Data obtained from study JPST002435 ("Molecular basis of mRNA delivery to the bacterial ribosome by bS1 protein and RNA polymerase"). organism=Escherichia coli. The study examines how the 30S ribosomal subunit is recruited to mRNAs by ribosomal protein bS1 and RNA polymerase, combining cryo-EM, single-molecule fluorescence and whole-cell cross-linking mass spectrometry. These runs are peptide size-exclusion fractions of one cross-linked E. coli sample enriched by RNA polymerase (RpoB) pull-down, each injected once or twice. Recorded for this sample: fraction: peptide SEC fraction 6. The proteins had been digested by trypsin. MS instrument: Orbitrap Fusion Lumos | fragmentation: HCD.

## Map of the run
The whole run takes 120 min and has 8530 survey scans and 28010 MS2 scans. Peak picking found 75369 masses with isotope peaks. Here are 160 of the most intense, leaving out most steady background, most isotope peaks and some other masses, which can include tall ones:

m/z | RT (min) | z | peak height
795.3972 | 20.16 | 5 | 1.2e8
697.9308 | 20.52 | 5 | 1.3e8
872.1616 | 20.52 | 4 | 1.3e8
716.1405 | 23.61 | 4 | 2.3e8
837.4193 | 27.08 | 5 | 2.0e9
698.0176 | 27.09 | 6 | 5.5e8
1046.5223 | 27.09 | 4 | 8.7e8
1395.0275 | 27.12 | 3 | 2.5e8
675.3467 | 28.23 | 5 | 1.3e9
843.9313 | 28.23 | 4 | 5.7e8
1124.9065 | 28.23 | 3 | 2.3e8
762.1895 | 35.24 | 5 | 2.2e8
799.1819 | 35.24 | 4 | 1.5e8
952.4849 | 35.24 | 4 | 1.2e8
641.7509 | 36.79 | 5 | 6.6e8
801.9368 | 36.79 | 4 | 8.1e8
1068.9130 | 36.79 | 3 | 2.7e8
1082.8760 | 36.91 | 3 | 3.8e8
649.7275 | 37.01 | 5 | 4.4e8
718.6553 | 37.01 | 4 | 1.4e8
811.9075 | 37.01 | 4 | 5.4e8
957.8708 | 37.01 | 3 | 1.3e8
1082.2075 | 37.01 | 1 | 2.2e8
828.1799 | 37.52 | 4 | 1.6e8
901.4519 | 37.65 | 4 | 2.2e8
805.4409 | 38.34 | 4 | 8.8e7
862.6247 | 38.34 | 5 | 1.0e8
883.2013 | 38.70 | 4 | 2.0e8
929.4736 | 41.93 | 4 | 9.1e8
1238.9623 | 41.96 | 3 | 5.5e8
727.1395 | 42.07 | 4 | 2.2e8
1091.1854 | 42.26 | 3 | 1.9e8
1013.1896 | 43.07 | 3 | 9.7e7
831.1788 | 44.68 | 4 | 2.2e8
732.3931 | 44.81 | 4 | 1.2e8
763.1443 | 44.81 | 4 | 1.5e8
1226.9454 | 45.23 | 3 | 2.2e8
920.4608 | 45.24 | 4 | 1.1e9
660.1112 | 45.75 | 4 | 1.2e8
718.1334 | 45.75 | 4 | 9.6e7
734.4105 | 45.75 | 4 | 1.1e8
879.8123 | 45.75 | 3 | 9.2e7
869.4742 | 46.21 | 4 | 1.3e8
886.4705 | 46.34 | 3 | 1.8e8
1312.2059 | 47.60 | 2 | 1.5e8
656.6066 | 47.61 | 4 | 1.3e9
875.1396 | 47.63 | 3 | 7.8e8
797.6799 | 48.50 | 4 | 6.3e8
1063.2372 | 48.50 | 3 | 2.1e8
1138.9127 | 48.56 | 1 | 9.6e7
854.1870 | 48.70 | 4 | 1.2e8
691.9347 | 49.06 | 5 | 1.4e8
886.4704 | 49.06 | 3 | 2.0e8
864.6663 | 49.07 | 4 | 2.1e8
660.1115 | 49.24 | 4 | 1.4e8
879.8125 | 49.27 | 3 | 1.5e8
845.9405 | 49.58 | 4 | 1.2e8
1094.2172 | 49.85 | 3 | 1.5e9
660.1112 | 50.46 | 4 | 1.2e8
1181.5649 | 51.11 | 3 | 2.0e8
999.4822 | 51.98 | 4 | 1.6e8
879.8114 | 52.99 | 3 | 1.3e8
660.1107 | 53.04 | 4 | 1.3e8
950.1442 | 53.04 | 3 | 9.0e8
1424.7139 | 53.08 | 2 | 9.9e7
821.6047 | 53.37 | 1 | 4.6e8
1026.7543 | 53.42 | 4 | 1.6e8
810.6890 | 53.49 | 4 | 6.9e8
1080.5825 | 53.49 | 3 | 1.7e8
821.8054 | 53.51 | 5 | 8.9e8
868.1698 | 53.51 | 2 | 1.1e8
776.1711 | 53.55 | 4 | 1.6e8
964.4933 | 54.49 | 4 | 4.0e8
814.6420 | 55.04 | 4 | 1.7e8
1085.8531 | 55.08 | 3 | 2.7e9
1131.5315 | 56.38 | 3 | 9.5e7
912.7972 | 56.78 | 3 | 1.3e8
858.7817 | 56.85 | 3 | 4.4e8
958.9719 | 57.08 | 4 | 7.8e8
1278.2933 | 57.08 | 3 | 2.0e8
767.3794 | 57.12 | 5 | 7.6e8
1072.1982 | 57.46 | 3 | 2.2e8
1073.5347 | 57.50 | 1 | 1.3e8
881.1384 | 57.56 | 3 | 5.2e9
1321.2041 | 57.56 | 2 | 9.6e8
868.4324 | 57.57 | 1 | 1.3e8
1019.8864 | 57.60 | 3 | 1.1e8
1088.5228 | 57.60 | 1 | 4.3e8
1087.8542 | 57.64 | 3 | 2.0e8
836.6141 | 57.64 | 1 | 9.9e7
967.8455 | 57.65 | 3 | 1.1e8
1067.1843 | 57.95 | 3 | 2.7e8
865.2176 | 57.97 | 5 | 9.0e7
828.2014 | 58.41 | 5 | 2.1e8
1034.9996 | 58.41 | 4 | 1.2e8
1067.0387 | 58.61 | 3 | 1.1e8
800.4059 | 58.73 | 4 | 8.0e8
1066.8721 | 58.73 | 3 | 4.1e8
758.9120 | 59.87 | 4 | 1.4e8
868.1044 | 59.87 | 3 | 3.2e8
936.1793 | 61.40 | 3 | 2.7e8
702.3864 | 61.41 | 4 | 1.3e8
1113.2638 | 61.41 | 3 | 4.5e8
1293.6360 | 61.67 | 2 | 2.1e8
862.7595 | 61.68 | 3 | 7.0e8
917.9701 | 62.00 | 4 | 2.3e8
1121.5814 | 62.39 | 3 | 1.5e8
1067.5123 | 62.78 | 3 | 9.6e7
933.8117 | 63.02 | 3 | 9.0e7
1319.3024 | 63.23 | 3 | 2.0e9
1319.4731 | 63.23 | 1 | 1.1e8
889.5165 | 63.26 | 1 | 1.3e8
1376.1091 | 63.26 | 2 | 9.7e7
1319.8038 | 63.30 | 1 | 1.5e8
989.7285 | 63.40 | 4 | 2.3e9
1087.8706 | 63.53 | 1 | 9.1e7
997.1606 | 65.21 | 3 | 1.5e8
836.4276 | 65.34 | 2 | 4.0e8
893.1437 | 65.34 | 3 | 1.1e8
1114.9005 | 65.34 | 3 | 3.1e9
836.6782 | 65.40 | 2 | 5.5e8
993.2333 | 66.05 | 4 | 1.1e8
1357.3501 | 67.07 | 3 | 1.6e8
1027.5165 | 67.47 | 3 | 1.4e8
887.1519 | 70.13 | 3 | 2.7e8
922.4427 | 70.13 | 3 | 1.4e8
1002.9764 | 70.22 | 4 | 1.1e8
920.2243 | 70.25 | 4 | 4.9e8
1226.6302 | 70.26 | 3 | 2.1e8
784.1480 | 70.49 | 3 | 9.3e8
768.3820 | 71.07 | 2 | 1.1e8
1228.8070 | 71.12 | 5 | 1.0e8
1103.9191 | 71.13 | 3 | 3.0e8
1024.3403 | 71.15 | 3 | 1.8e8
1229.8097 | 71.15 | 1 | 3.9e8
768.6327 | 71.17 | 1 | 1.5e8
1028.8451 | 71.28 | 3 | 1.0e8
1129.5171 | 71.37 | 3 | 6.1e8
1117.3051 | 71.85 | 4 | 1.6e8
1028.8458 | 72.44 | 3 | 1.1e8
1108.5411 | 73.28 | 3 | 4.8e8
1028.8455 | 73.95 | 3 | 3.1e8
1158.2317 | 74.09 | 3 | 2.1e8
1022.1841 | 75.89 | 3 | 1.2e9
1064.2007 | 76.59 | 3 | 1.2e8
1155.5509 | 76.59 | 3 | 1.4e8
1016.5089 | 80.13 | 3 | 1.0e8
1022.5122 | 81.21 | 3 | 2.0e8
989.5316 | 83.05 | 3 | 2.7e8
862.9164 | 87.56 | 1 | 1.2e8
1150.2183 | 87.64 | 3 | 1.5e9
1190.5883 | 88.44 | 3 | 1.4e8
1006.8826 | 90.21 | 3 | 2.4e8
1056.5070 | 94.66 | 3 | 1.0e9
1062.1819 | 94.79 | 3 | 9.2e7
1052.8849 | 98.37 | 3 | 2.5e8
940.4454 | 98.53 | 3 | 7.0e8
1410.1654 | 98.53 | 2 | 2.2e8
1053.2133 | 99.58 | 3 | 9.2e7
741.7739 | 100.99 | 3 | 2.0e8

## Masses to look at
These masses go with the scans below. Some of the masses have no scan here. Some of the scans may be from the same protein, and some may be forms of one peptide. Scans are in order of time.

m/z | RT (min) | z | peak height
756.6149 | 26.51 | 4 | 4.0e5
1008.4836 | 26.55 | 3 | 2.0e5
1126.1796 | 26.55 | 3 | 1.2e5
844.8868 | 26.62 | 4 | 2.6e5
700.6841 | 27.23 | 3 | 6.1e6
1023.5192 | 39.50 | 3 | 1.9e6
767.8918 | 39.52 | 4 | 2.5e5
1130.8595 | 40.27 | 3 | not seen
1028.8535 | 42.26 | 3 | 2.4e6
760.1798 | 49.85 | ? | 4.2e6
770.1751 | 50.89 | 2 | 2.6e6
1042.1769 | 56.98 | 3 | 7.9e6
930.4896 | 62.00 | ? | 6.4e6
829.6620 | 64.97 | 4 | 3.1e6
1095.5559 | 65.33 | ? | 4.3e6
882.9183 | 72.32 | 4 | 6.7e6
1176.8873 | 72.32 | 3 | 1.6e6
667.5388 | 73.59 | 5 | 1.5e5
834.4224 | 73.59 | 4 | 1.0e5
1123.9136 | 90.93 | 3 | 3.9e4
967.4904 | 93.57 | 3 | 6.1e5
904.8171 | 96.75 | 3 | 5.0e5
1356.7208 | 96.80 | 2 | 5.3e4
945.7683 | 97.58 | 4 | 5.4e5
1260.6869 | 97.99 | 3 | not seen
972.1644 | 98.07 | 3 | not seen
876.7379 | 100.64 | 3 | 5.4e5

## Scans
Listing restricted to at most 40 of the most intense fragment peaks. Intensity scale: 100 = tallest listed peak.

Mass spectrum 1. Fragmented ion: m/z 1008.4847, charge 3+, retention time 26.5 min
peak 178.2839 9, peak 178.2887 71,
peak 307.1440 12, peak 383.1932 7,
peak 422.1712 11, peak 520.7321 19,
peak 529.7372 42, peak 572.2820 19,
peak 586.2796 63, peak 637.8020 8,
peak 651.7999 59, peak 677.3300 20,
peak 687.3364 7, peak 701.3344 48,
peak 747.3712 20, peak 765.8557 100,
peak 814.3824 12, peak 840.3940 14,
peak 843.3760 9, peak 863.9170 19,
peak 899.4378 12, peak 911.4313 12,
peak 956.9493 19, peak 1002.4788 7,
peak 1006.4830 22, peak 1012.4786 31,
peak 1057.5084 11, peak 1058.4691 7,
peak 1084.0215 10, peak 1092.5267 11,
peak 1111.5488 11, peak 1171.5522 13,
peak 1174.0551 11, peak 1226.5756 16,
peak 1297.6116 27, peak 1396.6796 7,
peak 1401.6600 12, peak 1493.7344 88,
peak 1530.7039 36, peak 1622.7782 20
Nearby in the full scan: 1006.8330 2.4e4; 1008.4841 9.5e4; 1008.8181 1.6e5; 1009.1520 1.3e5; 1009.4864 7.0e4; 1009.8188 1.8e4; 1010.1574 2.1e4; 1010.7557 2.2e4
Fragment assignments: 307.14 [y2]; 422.17 [y3]; 677.33 [y6]; 840.39 [y7]; 911.43 [y8]; 1012.48 [y9]; 1111.55 [y10]; 1226.58 [y11]; 1297.61 [y12]; 1396.68 [y13]; 1493.73 [y14]; 747.37 [y14^2]; 1622.78 [y15]; 843.38 [b7]; 1058.47 [b9]; 529.74 [b9^2]; 1171.55 [b10]; 586.28 [b10^2]; 651.80 [b11^2]; 1401.66 [b12]; 701.33 [b12^2]; 1530.70 [b13]; 765.86 [b13^2]; 814.38 [b14^2]; 863.92 [b15^2]; 899.44 [b16^2]; 956.95 [b17^2]; 1006.48 [b18^2]; 1092.53 [b20^2]; 1174.06 [b21^2]; 520.73 [b9-H2O^2]; 1084.02 [b20-NH3^2]; 1002.48 [prec-H2O^3]; 383.19 [int. PVAD]
Best hit: RFDETGHSQIMVEPVADVTAYGVVDC[+57.0215]K
Conf.: 99%
Alternatives: none found
From: UTP--glucose-1-phosphate uridylyltransferase (galU, P0AEP5)

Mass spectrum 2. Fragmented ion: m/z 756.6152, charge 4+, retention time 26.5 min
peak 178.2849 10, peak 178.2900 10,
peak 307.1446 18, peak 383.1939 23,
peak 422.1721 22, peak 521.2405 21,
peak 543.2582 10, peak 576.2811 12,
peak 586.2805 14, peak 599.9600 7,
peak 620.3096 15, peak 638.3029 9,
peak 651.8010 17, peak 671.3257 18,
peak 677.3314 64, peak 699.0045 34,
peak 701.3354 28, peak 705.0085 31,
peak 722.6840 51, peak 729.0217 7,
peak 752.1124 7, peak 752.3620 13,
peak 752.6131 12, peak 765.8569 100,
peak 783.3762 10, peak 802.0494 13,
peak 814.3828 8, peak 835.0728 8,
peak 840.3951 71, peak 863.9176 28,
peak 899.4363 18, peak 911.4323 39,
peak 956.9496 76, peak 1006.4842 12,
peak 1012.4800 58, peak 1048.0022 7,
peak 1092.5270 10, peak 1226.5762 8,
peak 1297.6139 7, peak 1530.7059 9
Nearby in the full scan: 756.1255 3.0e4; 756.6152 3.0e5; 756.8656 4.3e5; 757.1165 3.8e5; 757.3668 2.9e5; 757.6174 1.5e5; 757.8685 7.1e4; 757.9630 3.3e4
Same neutral mass as scan 1, in a different charge state and at about the same time. The peaks in common include that scan's y2, y3, y6, y7, y8, y9, y11 and y12.
Fragment assignments: 307.14 [y2]; 422.17 [y3]; 521.24 [y4]; 620.31 [y5]; 677.33 [y6]; 840.40 [y7]; 911.43 [y8]; 1012.48 [y9]; 1226.58 [y11]; 1297.61 [y12]; 586.28 [b10^2]; 651.80 [b11^2]; 701.34 [b12^2]; 1530.71 [b13]; 765.86 [b13^2]; 814.38 [b14^2]; 543.26 [b14^3]; 863.92 [b15^2]; 576.28 [b15^3]; 899.44 [b16^2]; 599.96 [b16^3]; 956.95 [b17^2]; 638.30 [b17^3]; 1006.48 [b18^2]; 671.33 [b18^3]; 705.01 [b19^3]; 1092.53 [b20^2]; 802.05 [b22^3]; 835.07 [b23^3]; 1048.00 [b19-H2O^2]; 752.11 [prec-H2O^4]; 752.36 [prec-NH3^4]; 383.19 [int. PVAD]; 752.61 [prec-NH3^4 M+1]
Best hit: RFDETGHSQIMVEPVADVTAYGVVDC[+57.0215]K
Conf.: 99%
Alternatives: none found
From: UTP--glucose-1-phosphate uridylyltransferase (galU, P0AEP5)

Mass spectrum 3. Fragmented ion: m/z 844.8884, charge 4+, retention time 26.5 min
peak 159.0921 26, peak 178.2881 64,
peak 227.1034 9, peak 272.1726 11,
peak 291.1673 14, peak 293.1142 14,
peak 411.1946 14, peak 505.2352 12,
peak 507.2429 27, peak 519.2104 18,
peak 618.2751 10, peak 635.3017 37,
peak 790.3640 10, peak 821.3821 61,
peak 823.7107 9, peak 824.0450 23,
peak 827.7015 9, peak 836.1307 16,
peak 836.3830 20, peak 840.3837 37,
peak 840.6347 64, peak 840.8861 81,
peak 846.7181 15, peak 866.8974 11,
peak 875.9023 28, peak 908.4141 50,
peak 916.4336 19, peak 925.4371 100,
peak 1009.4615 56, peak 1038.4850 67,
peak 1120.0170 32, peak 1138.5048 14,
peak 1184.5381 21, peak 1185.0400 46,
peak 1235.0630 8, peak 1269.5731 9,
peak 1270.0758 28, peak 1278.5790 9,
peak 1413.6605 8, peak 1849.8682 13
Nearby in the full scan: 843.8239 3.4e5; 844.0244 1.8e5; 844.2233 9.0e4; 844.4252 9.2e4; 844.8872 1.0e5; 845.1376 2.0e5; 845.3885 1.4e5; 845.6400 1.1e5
Fragment assignments: 291.17 [y3]; 507.24 [y5]; 635.30 [y6]; 821.38 [y7]; 411.19 [y7^2]; 908.41 [y8]; 1009.46 [y9]; 505.24 [y9^2]; 1138.50 [y10]; 1413.66 [b12]; 840.38 [b14^2]; 875.90 [b15^2]; 1849.87 [b16]; 925.44 [b16^2]; 1038.49 [b18^2]; 1120.02 [b19^2]; 1184.54 [b20^2]; 1235.06 [b21^2]; 823.71 [b21^3]; 1278.58 [b22^2]; 618.28 [y6-NH3]; 866.90 [b15-H2O^2]; 916.43 [b16-H2O^2]; 1269.57 [b22-H2O^2]; 840.63 [prec-NH3^4]; 227.10 [int. PE]; 293.11 [int. EY]; 519.21 [int. PEYE]; 159.09 [immonium W]; 824.05 [b21^3 M+1]; 840.89 [prec-NH3^4 M+1]; 1185.04 [b20^2 M+1]
Best hit: ETLLEHYSPDEVHEAVPEYETSWQDTSGK
Conf.: 90%
Alternatives: none found
From: Type I restriction enzyme EcoKI endonuclease subunit (hsdR, P08956)

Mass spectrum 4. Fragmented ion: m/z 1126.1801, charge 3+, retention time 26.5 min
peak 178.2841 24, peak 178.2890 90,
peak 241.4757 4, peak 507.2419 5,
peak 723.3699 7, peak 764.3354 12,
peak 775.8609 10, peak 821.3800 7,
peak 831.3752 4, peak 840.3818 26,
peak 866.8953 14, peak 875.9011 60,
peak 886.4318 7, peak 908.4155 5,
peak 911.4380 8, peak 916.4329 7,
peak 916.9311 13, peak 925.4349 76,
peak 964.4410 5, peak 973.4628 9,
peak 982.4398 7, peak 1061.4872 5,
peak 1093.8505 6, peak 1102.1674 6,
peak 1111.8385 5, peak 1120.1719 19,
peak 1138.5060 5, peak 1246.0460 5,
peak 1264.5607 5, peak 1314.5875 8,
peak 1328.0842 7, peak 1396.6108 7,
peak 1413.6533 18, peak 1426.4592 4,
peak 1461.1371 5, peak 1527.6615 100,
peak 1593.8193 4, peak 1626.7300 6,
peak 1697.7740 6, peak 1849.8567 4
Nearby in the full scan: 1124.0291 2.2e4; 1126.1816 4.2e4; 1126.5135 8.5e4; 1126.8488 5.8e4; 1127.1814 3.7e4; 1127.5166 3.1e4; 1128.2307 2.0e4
Same neutral mass as scan 3, at another charge and at about the same time. Recurring here: scan 3's b14^2, b15^2, b16, b16^2, y5, y7, y8 and y10.
Fragment assignments: 507.24 [y5]; 821.38 [y7]; 908.42 [y8]; 1138.51 [y10]; 1527.66 [y13]; 764.34 [y13^2]; 1626.73 [y14]; 1697.77 [y15]; 982.44 [y17^2]; 1246.05 [y22^2]; 723.37 [b6]; 886.43 [b7]; 973.46 [b8]; 1314.59 [b11]; 1413.65 [b12]; 775.86 [b13^2]; 840.38 [b14^2]; 875.90 [b15^2]; 1849.86 [b16]; 925.43 [b16^2]; 831.38 [b14-H2O^2]; 866.90 [b15-H2O^2]; 916.43 [b16-H2O^2]; 1120.17 [prec-H2O^3]; 916.93 [b16-H2O^2 M+1]
Best hit: ETLLEHYSPDEVHEAVPEYETSWQDTSGK
Conf.: 90%
Alternatives: none found
From: Type I restriction enzyme EcoKI endonuclease subunit (hsdR, P08956)

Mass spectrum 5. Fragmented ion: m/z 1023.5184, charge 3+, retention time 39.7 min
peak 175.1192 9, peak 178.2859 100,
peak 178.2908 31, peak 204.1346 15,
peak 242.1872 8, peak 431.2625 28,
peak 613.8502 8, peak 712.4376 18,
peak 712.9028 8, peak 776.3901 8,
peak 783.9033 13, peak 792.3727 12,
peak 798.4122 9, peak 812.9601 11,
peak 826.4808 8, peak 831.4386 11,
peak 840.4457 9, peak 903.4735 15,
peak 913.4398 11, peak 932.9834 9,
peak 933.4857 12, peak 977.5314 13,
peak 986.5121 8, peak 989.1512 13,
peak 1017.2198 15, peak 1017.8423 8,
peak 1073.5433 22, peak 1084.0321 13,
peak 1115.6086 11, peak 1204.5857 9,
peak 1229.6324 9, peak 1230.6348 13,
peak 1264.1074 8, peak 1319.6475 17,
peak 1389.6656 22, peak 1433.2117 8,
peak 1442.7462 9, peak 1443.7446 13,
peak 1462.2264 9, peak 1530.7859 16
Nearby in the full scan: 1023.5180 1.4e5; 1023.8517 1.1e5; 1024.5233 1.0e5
Fragment assignments: 204.13 [y2]; 431.26 [y5]; 712.44 [y8]; 826.48 [y9]; 986.51 [y10]; 1073.54 [y11]; 1204.59 [y12]; 1389.67 [y14]; 783.90 [b14^2]; 840.45 [b15^2]; 932.98 [b17^2]; 1319.65 [b24^2]; 1433.21 [b27^2]; 831.44 [b15-H2O^2]; 1017.84 [prec-NH3^3]; 933.49 [b17^2 M+1]
Best hit: MGQQTLLLTHNIDTLGQMSC[+57.0215]NPAIGGIGK
Conf.: 90%
Alternatives: none found
From: tRNA uridine 5-carboxymethylaminomethyl modification enzyme MnmG (mnmG, Q8XAY0)

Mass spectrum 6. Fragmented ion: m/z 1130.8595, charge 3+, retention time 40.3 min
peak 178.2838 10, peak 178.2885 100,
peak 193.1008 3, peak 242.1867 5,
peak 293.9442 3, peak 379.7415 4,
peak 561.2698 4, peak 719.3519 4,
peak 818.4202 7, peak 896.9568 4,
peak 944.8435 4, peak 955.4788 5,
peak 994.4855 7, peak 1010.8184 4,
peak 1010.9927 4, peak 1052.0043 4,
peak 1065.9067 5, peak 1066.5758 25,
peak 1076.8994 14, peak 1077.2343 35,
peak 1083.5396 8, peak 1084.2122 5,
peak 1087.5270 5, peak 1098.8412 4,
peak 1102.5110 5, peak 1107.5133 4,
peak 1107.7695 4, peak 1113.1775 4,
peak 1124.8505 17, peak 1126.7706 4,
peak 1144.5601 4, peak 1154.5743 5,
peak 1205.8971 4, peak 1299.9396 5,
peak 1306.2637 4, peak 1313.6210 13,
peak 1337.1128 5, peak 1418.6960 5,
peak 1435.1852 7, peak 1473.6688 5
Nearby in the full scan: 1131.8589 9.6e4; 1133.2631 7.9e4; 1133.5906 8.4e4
Fragment assignments: 719.35 [y6]; 818.42 [y7]; 955.48 [y8]; 1083.54 [y9]; 1154.57 [y10]; 994.49 [y18^2]; 1052.00 [y19^2]; 1087.53 [y20^2]; 1313.62 [y24^2]; 1010.82 [y27^3]; 1124.85 [prec-H2O^3]
Best hit: EAC[+57.0215]QYISDHLADSNFDIASVAQHVC[+57.0215]LSPSR
Conf.: 90%
Alternatives: none found
From: Arabinose operon regulatory protein (araC, P0A9E1)

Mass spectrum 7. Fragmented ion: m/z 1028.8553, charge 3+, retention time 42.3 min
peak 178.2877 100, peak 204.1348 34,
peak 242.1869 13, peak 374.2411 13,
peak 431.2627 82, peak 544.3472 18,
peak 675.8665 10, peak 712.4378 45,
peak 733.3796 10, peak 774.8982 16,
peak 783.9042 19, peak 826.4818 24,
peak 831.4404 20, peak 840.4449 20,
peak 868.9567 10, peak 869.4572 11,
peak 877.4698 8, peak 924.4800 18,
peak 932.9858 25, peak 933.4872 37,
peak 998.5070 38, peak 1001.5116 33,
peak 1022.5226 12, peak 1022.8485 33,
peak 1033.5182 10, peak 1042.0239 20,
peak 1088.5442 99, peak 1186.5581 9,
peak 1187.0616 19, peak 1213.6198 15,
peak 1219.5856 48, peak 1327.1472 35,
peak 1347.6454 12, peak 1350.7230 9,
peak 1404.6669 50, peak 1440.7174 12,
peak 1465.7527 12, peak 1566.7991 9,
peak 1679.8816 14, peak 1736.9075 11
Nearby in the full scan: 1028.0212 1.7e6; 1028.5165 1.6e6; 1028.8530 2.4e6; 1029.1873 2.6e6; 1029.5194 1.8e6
Against scan 5, this peptide measures about 16.01 Da heavier. Recurring here: scan 5's b14^2, b15^2, b17^2, y2, y5, y8 and y9.
Fragment assignments: 204.13 [y2]; 374.24 [y4]; 431.26 [y5]; 544.35 [y6]; 712.44 [y8]; 826.48 [y9]; 1213.62 [y23^2]; 1350.72 [b12]; 675.87 [b12^2]; 1465.75 [b13]; 733.38 [b13^2]; 1566.80 [b14]; 783.90 [b14^2]; 1679.88 [b15]; 840.44 [b15^2]; 1736.91 [b16]; 868.96 [b16^2]; 932.99 [b17^2]; 1187.06 [b21^2]; 774.90 [b14-H2O^2]; 831.44 [b15-H2O^2]; 924.48 [b17-NH3^2]; 1347.65 [b25-NH3^2]; 1022.85 [prec-H2O^3]; 869.46 [b16^2 M+1]; 933.49 [b17^2 M+1]
Best hit: MGQQTLLLTHNIDTLGQM[+15.9949]SC[+57.0215]NPAIGGIGK
Conf.: 90%
Alternatives: none found
From: tRNA uridine 5-carboxymethylaminomethyl modification enzyme MnmG (mnmG, Q8XAY0)

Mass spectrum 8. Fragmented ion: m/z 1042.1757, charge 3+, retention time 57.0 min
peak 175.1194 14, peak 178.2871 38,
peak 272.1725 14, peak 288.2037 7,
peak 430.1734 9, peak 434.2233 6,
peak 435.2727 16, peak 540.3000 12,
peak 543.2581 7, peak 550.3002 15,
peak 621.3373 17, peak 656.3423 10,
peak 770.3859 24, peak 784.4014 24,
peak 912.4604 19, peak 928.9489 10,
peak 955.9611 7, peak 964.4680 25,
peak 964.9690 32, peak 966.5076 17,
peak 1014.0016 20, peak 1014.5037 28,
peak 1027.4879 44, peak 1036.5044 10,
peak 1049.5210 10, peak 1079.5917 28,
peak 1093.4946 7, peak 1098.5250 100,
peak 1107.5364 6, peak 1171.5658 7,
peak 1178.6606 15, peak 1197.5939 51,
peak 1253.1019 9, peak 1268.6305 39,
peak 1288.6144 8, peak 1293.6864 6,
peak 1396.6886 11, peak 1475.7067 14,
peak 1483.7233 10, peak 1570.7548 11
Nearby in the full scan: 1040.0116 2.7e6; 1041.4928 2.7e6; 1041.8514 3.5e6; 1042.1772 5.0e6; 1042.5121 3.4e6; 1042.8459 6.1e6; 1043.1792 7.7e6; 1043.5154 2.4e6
Fragment assignments: 175.12 [y1]; 288.20 [y2]; 435.27 [y3]; 550.30 [y4]; 621.34 [y5]; 784.40 [y6]; 912.46 [y7]; 1027.49 [y8]; 1098.53 [y9]; 1197.59 [y10]; 1268.63 [y11]; 1396.69 [y12]; 1483.72 [y13]; 1570.75 [y14]; 430.17 [b3]; 543.26 [b4]; 656.34 [b5]; 770.39 [b6]; 434.22 [b7^2]; 966.51 [b8]; 1079.59 [b9]; 540.30 [b9^2]; 1178.66 [b10]; 1293.69 [b11]; 928.95 [b16^2]; 964.47 [b17^2]; 1014.00 [b18^2]; 1049.52 [b19^2]; 1475.71 [b26^2]; 955.96 [b17-NH3^2]; 1036.50 [prec-NH3^3]; 964.97 [b17^2 M+1]; 1014.50 [b18^2 M+1]
Best hit: EYHLLNPVIVDC[+57.0215]TSSQAVADQYADFLR
Conf.: 98%
Alternatives: none found
From: Bifunctional aspartokinase/homoserine dehydrogenase 1 (thrA, P00561)

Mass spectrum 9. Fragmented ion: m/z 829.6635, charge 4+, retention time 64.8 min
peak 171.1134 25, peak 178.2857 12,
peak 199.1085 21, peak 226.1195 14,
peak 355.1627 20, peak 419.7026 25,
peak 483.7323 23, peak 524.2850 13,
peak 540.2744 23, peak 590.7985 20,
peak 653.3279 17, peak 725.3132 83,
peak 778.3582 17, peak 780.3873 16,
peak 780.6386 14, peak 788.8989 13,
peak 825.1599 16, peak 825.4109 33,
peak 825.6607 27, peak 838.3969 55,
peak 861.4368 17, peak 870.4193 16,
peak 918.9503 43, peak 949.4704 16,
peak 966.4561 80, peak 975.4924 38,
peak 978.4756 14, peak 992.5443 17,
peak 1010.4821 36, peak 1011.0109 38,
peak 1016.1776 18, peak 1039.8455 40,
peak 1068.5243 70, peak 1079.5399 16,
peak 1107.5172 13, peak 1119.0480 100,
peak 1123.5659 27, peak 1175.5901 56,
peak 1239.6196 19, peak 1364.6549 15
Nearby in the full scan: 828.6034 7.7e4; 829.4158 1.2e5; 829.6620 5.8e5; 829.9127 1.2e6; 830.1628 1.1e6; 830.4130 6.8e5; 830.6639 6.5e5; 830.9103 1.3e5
Fragment assignments: 778.36 [y6]; 978.48 [y8]; 1107.52 [y9]; 1364.65 [y11]; 861.44 [y14^2]; 918.95 [y15^2]; 975.49 [y16^2]; 1011.01 [y17^2]; 1068.52 [y18^2]; 1119.05 [y19^2]; 1175.59 [y20^2]; 1239.62 [y21^2]; 1039.85 [y28^3]; 199.11 [b2]; 725.31 [b8]; 838.40 [b9]; 966.46 [b10]; 1079.54 [b11]; 171.11 [a2]; 825.16 [prec-H2O^4]; 825.41 [prec-NH3^4]; 226.12 [int. PGA]; 825.66 [prec-NH3^4 M+1]
Best hit: TPPGAGDEIQLTDAIDMLIEKETVEAYHMK
Conf.: 80%
Alternatives: PTPGAGDEIQLTDAIDMLIEKETVEAYHMK (10%)
From: UTP--glucose-1-phosphate uridylyltransferase (galU, P0AEP5), if the peptide is right

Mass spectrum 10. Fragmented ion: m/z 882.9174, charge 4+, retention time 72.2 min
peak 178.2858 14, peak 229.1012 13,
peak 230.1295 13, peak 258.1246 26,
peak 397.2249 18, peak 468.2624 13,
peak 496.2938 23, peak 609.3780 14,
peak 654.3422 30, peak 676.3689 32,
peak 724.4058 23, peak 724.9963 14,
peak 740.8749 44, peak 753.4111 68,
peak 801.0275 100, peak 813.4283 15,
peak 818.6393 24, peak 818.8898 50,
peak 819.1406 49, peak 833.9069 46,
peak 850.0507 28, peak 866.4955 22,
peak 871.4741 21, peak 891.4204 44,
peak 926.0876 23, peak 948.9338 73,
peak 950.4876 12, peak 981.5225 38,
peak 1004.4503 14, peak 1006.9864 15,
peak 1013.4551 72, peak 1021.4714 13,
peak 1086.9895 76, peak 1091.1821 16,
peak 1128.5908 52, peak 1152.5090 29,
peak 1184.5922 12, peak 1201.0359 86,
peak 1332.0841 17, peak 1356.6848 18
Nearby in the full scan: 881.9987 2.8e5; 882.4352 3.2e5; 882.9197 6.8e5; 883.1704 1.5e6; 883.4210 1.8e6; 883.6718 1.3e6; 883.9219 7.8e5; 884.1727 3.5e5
Fragment assignments: 676.37 [y6]; 813.43 [y7]; 950.49 [y8]; 740.87 [y14^2]; 833.91 [y16^2]; 891.42 [y17^2]; 948.93 [y18^2]; 1013.46 [y19^2]; 1086.99 [y20^2]; 725.00 [y20^3]; 1152.51 [y21^2]; 1201.04 [y22^2]; 801.03 [y22^3]; 850.05 [y23^3]; 1332.08 [y24^2]; 926.09 [y25^3]; 1091.18 [y29^3]; 818.64 [y29^4]; 258.12 [b2]; 468.26 [b4]; 654.34 [b5]; 753.41 [b6]; 866.50 [b7]; 981.52 [b8]; 1128.59 [b9]; 1356.68 [b11]; 1004.45 [y19-H2O^2]; 230.13 [a2]; 229.10 [int. PM]; 397.22 [int. PLW]; 496.29 [int. PLWV]; 609.38 [int. PLWVI]; 724.41 [int. PLWVID]; 818.89 [y29^4 M+1]; 819.14 [y29^4 M+2]
Best hit: WAPLWVIDFPMFEDDGEGGLTAMHHPFTSPK
Conf.: 98%
Alternatives: none found
From: Aspartate--tRNA ligase (aspS, P21889)

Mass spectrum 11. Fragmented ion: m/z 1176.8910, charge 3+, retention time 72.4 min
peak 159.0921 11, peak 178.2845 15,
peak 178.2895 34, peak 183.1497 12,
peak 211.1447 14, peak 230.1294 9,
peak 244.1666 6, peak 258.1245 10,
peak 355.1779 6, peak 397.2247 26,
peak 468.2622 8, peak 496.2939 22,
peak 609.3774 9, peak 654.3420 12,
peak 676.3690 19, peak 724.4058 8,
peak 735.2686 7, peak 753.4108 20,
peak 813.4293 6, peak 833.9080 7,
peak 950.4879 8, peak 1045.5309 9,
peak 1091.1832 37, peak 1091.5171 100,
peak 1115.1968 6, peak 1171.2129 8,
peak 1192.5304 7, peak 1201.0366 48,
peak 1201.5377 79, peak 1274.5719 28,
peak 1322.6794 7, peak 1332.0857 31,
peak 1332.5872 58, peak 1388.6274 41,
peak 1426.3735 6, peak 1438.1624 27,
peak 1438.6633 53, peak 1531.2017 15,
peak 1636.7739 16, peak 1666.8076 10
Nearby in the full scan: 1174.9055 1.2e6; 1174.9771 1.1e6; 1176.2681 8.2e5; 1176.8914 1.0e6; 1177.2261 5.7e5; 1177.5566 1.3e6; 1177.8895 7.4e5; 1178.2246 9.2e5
The same neutral mass as scan 10, in a different charge state and at about the same time. The peaks in common include that scan's b6, y6, y7, y8, y16^2, y22^2, y24^2 and y29^3.
Fragment assignments: 244.17 [y2]; 676.37 [y6]; 813.43 [y7]; 950.49 [y8]; 1666.81 [y16]; 833.91 [y16^2]; 1201.04 [y22^2]; 1274.57 [y23^2]; 1332.09 [y24^2]; 1388.63 [y25^2]; 1438.16 [y26^2]; 1531.20 [y27^2]; 1091.18 [y29^3]; 258.12 [b2]; 355.18 [b3]; 468.26 [b4]; 654.34 [b5]; 753.41 [b6]; 1192.53 [y22-NH3^2]; 230.13 [a2]; 1171.21 [prec-NH3^3]; 397.22 [int. PLW]; 496.29 [int. PLWV]; 609.38 [int. PLWVI]; 724.41 [int. PLWVID]; 735.27 [int. PMFEDD]; 159.09 [immonium W]; 1091.52 [y29^3 M+1]; 1201.54 [y22^2 M+1]; 1332.59 [y24^2 M+1]; 1438.66 [y26^2 M+1]
Best hit: WAPLWVIDFPMFEDDGEGGLTAMHHPFTSPK
Conf.: 90%
Alternatives: none found
From: Aspartate--tRNA ligase (aspS, P21889)

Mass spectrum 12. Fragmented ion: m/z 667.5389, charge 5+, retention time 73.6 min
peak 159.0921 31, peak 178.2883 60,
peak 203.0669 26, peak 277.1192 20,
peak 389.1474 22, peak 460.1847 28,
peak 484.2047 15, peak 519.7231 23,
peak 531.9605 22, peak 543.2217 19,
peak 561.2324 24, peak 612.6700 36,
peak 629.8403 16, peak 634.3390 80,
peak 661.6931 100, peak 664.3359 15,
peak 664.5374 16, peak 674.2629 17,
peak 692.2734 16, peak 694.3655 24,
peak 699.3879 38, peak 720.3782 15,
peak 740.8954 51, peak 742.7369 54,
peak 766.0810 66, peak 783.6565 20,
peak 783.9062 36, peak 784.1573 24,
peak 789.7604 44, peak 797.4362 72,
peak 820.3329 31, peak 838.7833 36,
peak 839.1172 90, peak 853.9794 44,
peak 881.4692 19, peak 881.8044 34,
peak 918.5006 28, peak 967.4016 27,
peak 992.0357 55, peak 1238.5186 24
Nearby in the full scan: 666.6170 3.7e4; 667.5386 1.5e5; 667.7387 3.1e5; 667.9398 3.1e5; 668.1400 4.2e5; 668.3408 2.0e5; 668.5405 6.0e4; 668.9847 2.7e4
Fragment assignments: 797.44 [y7]; 634.34 [y11^2]; 740.90 [y13^2]; 531.96 [y14^3]; 853.98 [y15^2]; 918.50 [y16^2]; 612.67 [y16^3]; 992.04 [y17^2]; 661.69 [y17^3]; 699.39 [y18^3]; 766.08 [y20^3]; 789.76 [y21^3]; 838.78 [y22^3]; 881.47 [y23^3]; 203.07 [b2]; 389.15 [b3]; 460.18 [b4]; 561.23 [b5]; 692.27 [b6]; 820.33 [b7]; 967.40 [b8]; 1238.52 [b11]; 543.22 [b5-H2O]; 674.26 [b6-H2O]; 277.12 [int. FE]; 159.09 [immonium W]; 839.12 [y22^3 M+1]; 881.80 [y23^3 M+1]
Best hit: SDWATMQFAAEIFEILNVPHHVEVVSAHR
Conf.: 99%
Alternatives: none found
From: N5-carboxyaminoimidazole ribonucleotide mutase (purE, P0AG19)

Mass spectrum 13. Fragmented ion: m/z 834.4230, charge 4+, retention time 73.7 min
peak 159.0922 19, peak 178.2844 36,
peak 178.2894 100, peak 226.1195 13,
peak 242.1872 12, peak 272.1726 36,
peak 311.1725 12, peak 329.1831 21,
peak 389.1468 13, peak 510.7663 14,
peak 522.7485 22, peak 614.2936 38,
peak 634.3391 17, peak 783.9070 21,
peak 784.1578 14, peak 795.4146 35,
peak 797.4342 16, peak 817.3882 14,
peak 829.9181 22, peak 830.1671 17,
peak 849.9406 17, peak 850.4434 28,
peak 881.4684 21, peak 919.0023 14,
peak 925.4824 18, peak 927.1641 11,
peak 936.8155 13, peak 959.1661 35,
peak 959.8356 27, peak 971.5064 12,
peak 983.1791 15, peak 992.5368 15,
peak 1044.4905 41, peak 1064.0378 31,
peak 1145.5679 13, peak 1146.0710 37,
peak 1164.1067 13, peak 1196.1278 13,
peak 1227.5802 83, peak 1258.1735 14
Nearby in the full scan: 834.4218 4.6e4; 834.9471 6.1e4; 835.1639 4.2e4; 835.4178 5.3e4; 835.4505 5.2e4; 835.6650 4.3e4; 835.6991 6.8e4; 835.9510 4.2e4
Fragment assignments: 797.43 [y7]; 634.34 [y11^2]; 881.47 [y23^3]; 389.15 [b3]; 829.92 [prec-NH3^4]; 159.09 [immonium W]; 830.17 [prec-NH3^4 M+1]
Best hit: SDWATMQFAAEIFEILNVPHHVEVVSAHR with an M+1 precursor
Conf.: 15%
Alternatives: SDWATMQFAAEIFEILN[+0.9840]VPHHVEVVSAHR (10%); something else (75%)
From: N5-carboxyaminoimidazole ribonucleotide mutase (purE, P0AG19), if the peptide is right

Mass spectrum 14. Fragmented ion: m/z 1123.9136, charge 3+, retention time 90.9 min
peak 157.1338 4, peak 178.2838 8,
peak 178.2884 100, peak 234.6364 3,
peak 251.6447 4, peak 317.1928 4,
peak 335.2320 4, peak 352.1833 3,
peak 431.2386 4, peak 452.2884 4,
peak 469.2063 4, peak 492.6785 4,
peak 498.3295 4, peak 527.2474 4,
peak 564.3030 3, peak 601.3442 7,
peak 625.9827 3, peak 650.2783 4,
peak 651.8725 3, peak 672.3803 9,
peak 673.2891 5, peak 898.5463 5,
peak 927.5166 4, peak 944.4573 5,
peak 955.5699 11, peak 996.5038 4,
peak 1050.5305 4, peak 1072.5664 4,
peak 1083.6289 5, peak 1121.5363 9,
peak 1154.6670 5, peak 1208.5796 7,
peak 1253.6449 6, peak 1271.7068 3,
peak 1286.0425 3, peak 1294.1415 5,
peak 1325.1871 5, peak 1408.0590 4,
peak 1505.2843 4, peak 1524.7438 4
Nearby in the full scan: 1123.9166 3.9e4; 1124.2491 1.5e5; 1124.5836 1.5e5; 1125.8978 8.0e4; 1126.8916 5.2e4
Fragment assignments: 317.19 [y3]; 431.24 [y4]; 601.34 [y6]; 672.38 [y7]; 898.55 [y9]; 955.57 [y10]; 1083.63 [y11]; 1154.67 [y12]
Best hit: FIQGLFFAGQINGTTGYEEAAAQGLLAGLNAAR
Conf.: 90%
Alternatives: none found
From: tRNA uridine 5-carboxymethylaminomethyl modification enzyme MnmG (mnmG, Q8XAY0)

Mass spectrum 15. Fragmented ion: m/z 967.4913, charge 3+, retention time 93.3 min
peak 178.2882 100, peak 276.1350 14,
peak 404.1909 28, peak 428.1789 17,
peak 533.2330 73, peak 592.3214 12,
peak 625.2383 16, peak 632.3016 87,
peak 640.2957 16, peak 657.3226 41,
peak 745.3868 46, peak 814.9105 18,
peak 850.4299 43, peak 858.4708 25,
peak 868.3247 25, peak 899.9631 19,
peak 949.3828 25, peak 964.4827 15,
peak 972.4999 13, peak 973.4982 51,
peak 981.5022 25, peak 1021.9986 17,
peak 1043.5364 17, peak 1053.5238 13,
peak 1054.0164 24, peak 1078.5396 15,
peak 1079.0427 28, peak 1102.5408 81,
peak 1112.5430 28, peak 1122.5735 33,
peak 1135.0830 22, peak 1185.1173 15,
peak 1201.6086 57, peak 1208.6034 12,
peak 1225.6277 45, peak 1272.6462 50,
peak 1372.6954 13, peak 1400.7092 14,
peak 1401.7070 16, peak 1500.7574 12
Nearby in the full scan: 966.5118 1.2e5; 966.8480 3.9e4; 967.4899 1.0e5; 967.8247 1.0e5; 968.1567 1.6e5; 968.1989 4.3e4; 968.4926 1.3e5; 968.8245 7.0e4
Fragment assignments: 404.19 [y3]; 533.23 [y4]; 632.30 [y5]; 745.39 [y6]; 858.47 [y7]; 973.50 [y8]; 1102.54 [y9]; 1201.61 [y10]; 1272.65 [y11]; 1400.71 [y12]; 1122.57 [y19^2]; 657.32 [b6]; 981.50 [b9]; 1112.54 [b10]; 1225.63 [b11]; 1372.70 [b12]; 1500.76 [b13]; 640.30 [b6-NH3]; 964.48 [b9-NH3]; 1208.60 [b11-NH3]; 276.14 [int. FQ]; 1401.71 [y12 M+1]
Best hit: TALENQPNLMIFQQAVEDLIVENDR
Conf.: 99%
Alternatives: none found
From: tRNA uridine 5-carboxymethylaminomethyl modification enzyme MnmG (mnmG, Q8XAY0)

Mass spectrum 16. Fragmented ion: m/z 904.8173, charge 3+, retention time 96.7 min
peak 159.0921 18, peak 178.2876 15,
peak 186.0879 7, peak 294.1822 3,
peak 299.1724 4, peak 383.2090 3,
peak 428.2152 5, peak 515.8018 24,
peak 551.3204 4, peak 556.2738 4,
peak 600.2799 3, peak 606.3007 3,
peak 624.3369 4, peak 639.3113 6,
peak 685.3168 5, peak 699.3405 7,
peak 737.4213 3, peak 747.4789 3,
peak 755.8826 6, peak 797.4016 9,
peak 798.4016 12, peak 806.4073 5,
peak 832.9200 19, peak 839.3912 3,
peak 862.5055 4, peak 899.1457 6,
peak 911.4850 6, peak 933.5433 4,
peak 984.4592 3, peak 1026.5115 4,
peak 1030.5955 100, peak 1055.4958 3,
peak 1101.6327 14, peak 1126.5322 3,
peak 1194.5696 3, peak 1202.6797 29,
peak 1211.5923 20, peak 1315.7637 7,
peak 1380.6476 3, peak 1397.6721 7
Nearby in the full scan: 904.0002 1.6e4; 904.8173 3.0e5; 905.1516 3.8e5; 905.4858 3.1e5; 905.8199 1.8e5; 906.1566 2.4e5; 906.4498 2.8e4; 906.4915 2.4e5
Fragment assignments: 294.18 [y2]; 747.48 [y6]; 862.51 [y7]; 933.54 [y8]; 1030.60 [y9]; 515.80 [y9^2]; 1101.63 [y10]; 551.32 [y10^2]; 1202.68 [y11]; 1315.76 [y12]; 186.09 [b2]; 299.17 [b3]; 428.22 [b4]; 556.27 [b5]; 685.32 [b6]; 798.40 [b7]; 911.49 [b8]; 1026.51 [b9]; 1211.59 [b11]; 1397.67 [b12]; 1194.57 [b11-NH3]; 1380.65 [b12-NH3]; 899.15 [prec-NH3^3]; 624.34 [int. PADLNI]; 159.09 [immonium W]
Best hit: GQLEQEILDNAWLTAPADLNILFK
Conf.: 99%
Alternatives: none found
From: UPF0301 protein YqgE (yqgE, Q8XCW1)

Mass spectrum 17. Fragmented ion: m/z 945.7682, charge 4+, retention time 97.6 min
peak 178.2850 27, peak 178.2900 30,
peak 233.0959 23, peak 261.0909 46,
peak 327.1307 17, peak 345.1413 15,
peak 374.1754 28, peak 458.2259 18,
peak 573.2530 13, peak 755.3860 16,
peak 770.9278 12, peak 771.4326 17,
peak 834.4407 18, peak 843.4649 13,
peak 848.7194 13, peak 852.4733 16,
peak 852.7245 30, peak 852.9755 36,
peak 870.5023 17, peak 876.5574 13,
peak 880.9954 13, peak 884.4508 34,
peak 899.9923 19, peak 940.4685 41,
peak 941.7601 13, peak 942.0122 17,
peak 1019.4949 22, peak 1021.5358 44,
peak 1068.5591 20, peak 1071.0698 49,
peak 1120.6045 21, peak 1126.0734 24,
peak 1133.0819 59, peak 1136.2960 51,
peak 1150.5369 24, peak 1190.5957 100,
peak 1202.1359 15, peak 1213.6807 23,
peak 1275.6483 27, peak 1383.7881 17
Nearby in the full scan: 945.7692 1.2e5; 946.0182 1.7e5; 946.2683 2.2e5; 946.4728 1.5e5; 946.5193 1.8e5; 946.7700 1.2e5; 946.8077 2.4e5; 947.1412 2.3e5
Fragment assignments: 771.43 [y7]; 870.50 [y8]; 1213.68 [y11]; 1383.79 [y13]; 899.99 [y17^2]; 1021.54 [y19^2]; 1071.07 [y20^2]; 1120.60 [y21^2]; 1202.14 [y22^2]; 1136.30 [y31^3]; 852.47 [y31^4]; 261.09 [b2]; 374.18 [b3]; 770.93 [b13^2]; 233.10 [a2]; 852.72 [y31^4 M+1]; 852.98 [y31^4 M+2]
Best hit: EMLPLVDKPLIQYVVNEC[+57.0215]IAAGITEIVLVTHSSK
Conf.: 90%
Alternatives: none found
From: UTP--glucose-1-phosphate uridylyltransferase (galU, P0AEP5)

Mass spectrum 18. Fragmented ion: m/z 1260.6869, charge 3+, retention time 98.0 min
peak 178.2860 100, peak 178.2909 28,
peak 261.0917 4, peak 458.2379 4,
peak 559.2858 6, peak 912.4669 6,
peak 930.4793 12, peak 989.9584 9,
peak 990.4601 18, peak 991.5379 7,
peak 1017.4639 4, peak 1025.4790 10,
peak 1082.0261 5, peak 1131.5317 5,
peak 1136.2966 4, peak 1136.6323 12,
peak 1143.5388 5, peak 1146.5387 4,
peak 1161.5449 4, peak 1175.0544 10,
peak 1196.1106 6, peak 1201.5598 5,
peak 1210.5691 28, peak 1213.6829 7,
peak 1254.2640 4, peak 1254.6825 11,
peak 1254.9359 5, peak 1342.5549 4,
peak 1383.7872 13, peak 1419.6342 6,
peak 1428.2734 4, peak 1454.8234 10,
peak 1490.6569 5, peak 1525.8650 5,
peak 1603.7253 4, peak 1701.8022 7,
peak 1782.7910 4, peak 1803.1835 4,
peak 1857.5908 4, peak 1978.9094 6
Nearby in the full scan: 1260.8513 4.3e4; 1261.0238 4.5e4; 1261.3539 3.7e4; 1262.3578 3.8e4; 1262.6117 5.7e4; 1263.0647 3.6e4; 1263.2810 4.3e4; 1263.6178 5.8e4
Same neutral mass as scan 17, at another charge and at about the same time. Shared peaks include scan 17's b2, y11, y13 and y31^3.
Fragment assignments: 458.24 [y4]; 559.29 [y5]; 1213.68 [y11]; 1383.79 [y13]; 1454.82 [y14]; 1525.87 [y15]; 1136.30 [y31^3]; 261.09 [b2]; 1136.63 [b10]; 991.54 [b17^2]; 1254.68 [prec-H2O^3]
Best hit: EMLPLVDKPLIQYVVNEC[+57.0215]IAAGITEIVLVTHSSK
Conf.: 90%
Alternatives: none found
From: UTP--glucose-1-phosphate uridylyltransferase (galU, P0AEP5)

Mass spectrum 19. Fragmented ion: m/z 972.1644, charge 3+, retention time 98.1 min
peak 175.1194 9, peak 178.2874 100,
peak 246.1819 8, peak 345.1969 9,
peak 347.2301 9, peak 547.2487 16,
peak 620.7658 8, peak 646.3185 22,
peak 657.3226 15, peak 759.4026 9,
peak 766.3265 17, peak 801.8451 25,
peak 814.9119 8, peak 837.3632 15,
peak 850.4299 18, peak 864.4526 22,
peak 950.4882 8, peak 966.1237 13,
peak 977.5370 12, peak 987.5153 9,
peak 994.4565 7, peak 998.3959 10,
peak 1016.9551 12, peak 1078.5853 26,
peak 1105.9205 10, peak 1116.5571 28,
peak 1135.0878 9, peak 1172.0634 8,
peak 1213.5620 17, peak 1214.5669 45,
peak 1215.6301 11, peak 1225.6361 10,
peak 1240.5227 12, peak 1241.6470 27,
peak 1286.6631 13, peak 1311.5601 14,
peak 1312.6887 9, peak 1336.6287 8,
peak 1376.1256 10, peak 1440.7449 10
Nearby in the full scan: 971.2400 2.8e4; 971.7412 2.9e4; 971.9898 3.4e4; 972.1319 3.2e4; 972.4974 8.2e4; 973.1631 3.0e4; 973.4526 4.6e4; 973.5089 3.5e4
Fragment assignments: 175.12 [y1]; 547.25 [y4]; 646.32 [y5]; 759.40 [y6]; 987.52 [y8]; 1116.56 [y9]; 1215.63 [y10]; 1286.66 [y11]; 657.32 [b6]; 1225.64 [b11]
Best hit: TALENQPNLMIFQQAVEDLIVE[+14.0157]NDR
Conf.: 25%
Alternatives: TALENQPNLMIFQQAVEDLIVEND[+14.0157]R (10%); something else (65%)
From: tRNA uridine 5-carboxymethylaminomethyl modification enzyme MnmG (mnmG, Q8XAY0), if the peptide is right

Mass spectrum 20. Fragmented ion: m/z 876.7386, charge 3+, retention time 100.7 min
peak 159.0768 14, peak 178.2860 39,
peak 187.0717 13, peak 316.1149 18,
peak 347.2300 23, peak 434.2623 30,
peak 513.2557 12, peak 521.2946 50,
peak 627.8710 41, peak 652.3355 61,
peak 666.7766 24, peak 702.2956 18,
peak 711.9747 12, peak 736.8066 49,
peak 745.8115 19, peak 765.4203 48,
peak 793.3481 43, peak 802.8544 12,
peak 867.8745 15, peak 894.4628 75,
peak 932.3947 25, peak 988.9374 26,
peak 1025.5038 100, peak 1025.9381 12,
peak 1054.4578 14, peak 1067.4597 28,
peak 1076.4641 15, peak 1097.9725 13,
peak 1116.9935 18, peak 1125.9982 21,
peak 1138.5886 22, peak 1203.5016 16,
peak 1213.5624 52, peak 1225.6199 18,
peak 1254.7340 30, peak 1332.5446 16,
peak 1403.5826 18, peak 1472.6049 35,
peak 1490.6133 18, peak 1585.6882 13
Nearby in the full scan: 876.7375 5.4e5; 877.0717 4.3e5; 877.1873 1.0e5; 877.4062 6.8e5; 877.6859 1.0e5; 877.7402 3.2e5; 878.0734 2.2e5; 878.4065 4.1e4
Fragment assignments: 347.23 [y3]; 434.26 [y4]; 521.29 [y5]; 652.34 [y6]; 765.42 [y7]; 894.46 [y8]; 1025.50 [y9]; 513.26 [y9^2]; 1138.59 [y10]; 1225.62 [y11]; 187.07 [b2]; 316.11 [b3]; 1203.50 [b10]; 1332.54 [b11]; 666.78 [b11^2]; 1403.58 [b12]; 702.30 [b12^2]; 1490.61 [b13]; 745.81 [b13^2]; 867.87 [b15^2]; 932.39 [b16^2]; 988.94 [b17^2]; 1054.46 [b18^2]; 1097.97 [b19^2]; 1472.60 [b13-H2O]; 736.81 [b13-H2O^2]; 1585.69 [b14-H2O]; 793.35 [b14-H2O^2]; 159.08 [a2]
Best hit: DAEYDLVHEMEASLMELMSSSLK
Conf.: 99%
Alternatives: none found
From: Polyphosphate kinase (ppk, P0A7B2)

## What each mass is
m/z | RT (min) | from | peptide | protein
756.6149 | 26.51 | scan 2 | RFDETGHSQIMVEPVADVTAYGVVDC[+57.0215]K | galU
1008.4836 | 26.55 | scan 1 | RFDETGHSQIMVEPVADVTAYGVVDC[+57.0215]K | galU
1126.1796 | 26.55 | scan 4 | ETLLEHYSPDEVHEAVPEYETSWQDTSGK | hsdR
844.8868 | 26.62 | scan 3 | ETLLEHYSPDEVHEAVPEYETSWQDTSGK | hsdR
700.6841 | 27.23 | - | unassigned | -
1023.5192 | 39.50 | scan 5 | MGQQTLLLTHNIDTLGQMSC[+57.0215]NPAIGGIGK | mnmG
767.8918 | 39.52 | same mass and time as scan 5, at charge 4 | MGQQTLLLTHNIDTLGQMSC[+57.0215]NPAIGGIGK | mnmG
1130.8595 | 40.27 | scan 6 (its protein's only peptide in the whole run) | EAC[+57.0215]QYISDHLADSNFDIASVAQHVC[+57.0215]LSPSR | araC (rests on one peptide)
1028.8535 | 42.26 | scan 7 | MGQQTLLLTHNIDTLGQM[+15.9949]SC[+57.0215]NPAIGGIGK | mnmG
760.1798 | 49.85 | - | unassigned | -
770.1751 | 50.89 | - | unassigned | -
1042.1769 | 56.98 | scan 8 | EYHLLNPVIVDC[+57.0215]TSSQAVADQYADFLR | thrA
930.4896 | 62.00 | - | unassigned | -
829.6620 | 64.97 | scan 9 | TPPGAGDEIQLTDAIDMLIEKETVEAYHMK (uncertain) | galU, if the peptide is right
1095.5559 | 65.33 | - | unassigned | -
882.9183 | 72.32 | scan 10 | WAPLWVIDFPMFEDDGEGGLTAMHHPFTSPK | aspS
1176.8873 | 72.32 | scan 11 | WAPLWVIDFPMFEDDGEGGLTAMHHPFTSPK | aspS
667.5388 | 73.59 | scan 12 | SDWATMQFAAEIFEILNVPHHVEVVSAHR | purE
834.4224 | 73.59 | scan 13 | SDWATMQFAAEIFEILNVPHHVEVVSAHR with an M+1 precursor (only a guess) | purE, if the peptide is right
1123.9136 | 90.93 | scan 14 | FIQGLFFAGQINGTTGYEEAAAQGLLAGLNAAR | mnmG
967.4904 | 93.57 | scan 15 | TALENQPNLMIFQQAVEDLIVENDR | mnmG
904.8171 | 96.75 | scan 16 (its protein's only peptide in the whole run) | GQLEQEILDNAWLTAPADLNILFK | yqgE (rests on one peptide)
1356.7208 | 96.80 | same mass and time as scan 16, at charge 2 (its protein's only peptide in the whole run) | GQLEQEILDNAWLTAPADLNILFK | yqgE (rests on one peptide)
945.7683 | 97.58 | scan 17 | EMLPLVDKPLIQYVVNEC[+57.0215]IAAGITEIVLVTHSSK | galU
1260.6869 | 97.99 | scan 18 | EMLPLVDKPLIQYVVNEC[+57.0215]IAAGITEIVLVTHSSK | galU
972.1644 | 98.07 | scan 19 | TALENQPNLMIFQQAVEDLIVE[+14.0157]NDR (only a guess) | mnmG, if the peptide is right
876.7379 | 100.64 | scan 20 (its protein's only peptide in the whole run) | DAEYDLVHEMEASLMELMSSSLK | ppk (rests on one peptide)

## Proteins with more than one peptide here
- Scans 1, 2, 17 and 18: 2 peptides of UTP--glucose-1-phosphate uridylyltransferase (galU, P0AEP5). These scans cover residues 32-65 and 158-184 of its 302 residues. Scan 9 may belong here too.
- Scans 5, 7, 14 and 15: 3 peptides of tRNA uridine 5-carboxymethylaminomethyl modification enzyme MnmG (mnmG, Q8XAY0). These scans cover residues 28-56, 110-134 and 361-393 of its 629 residues. Scan 19 may belong here too.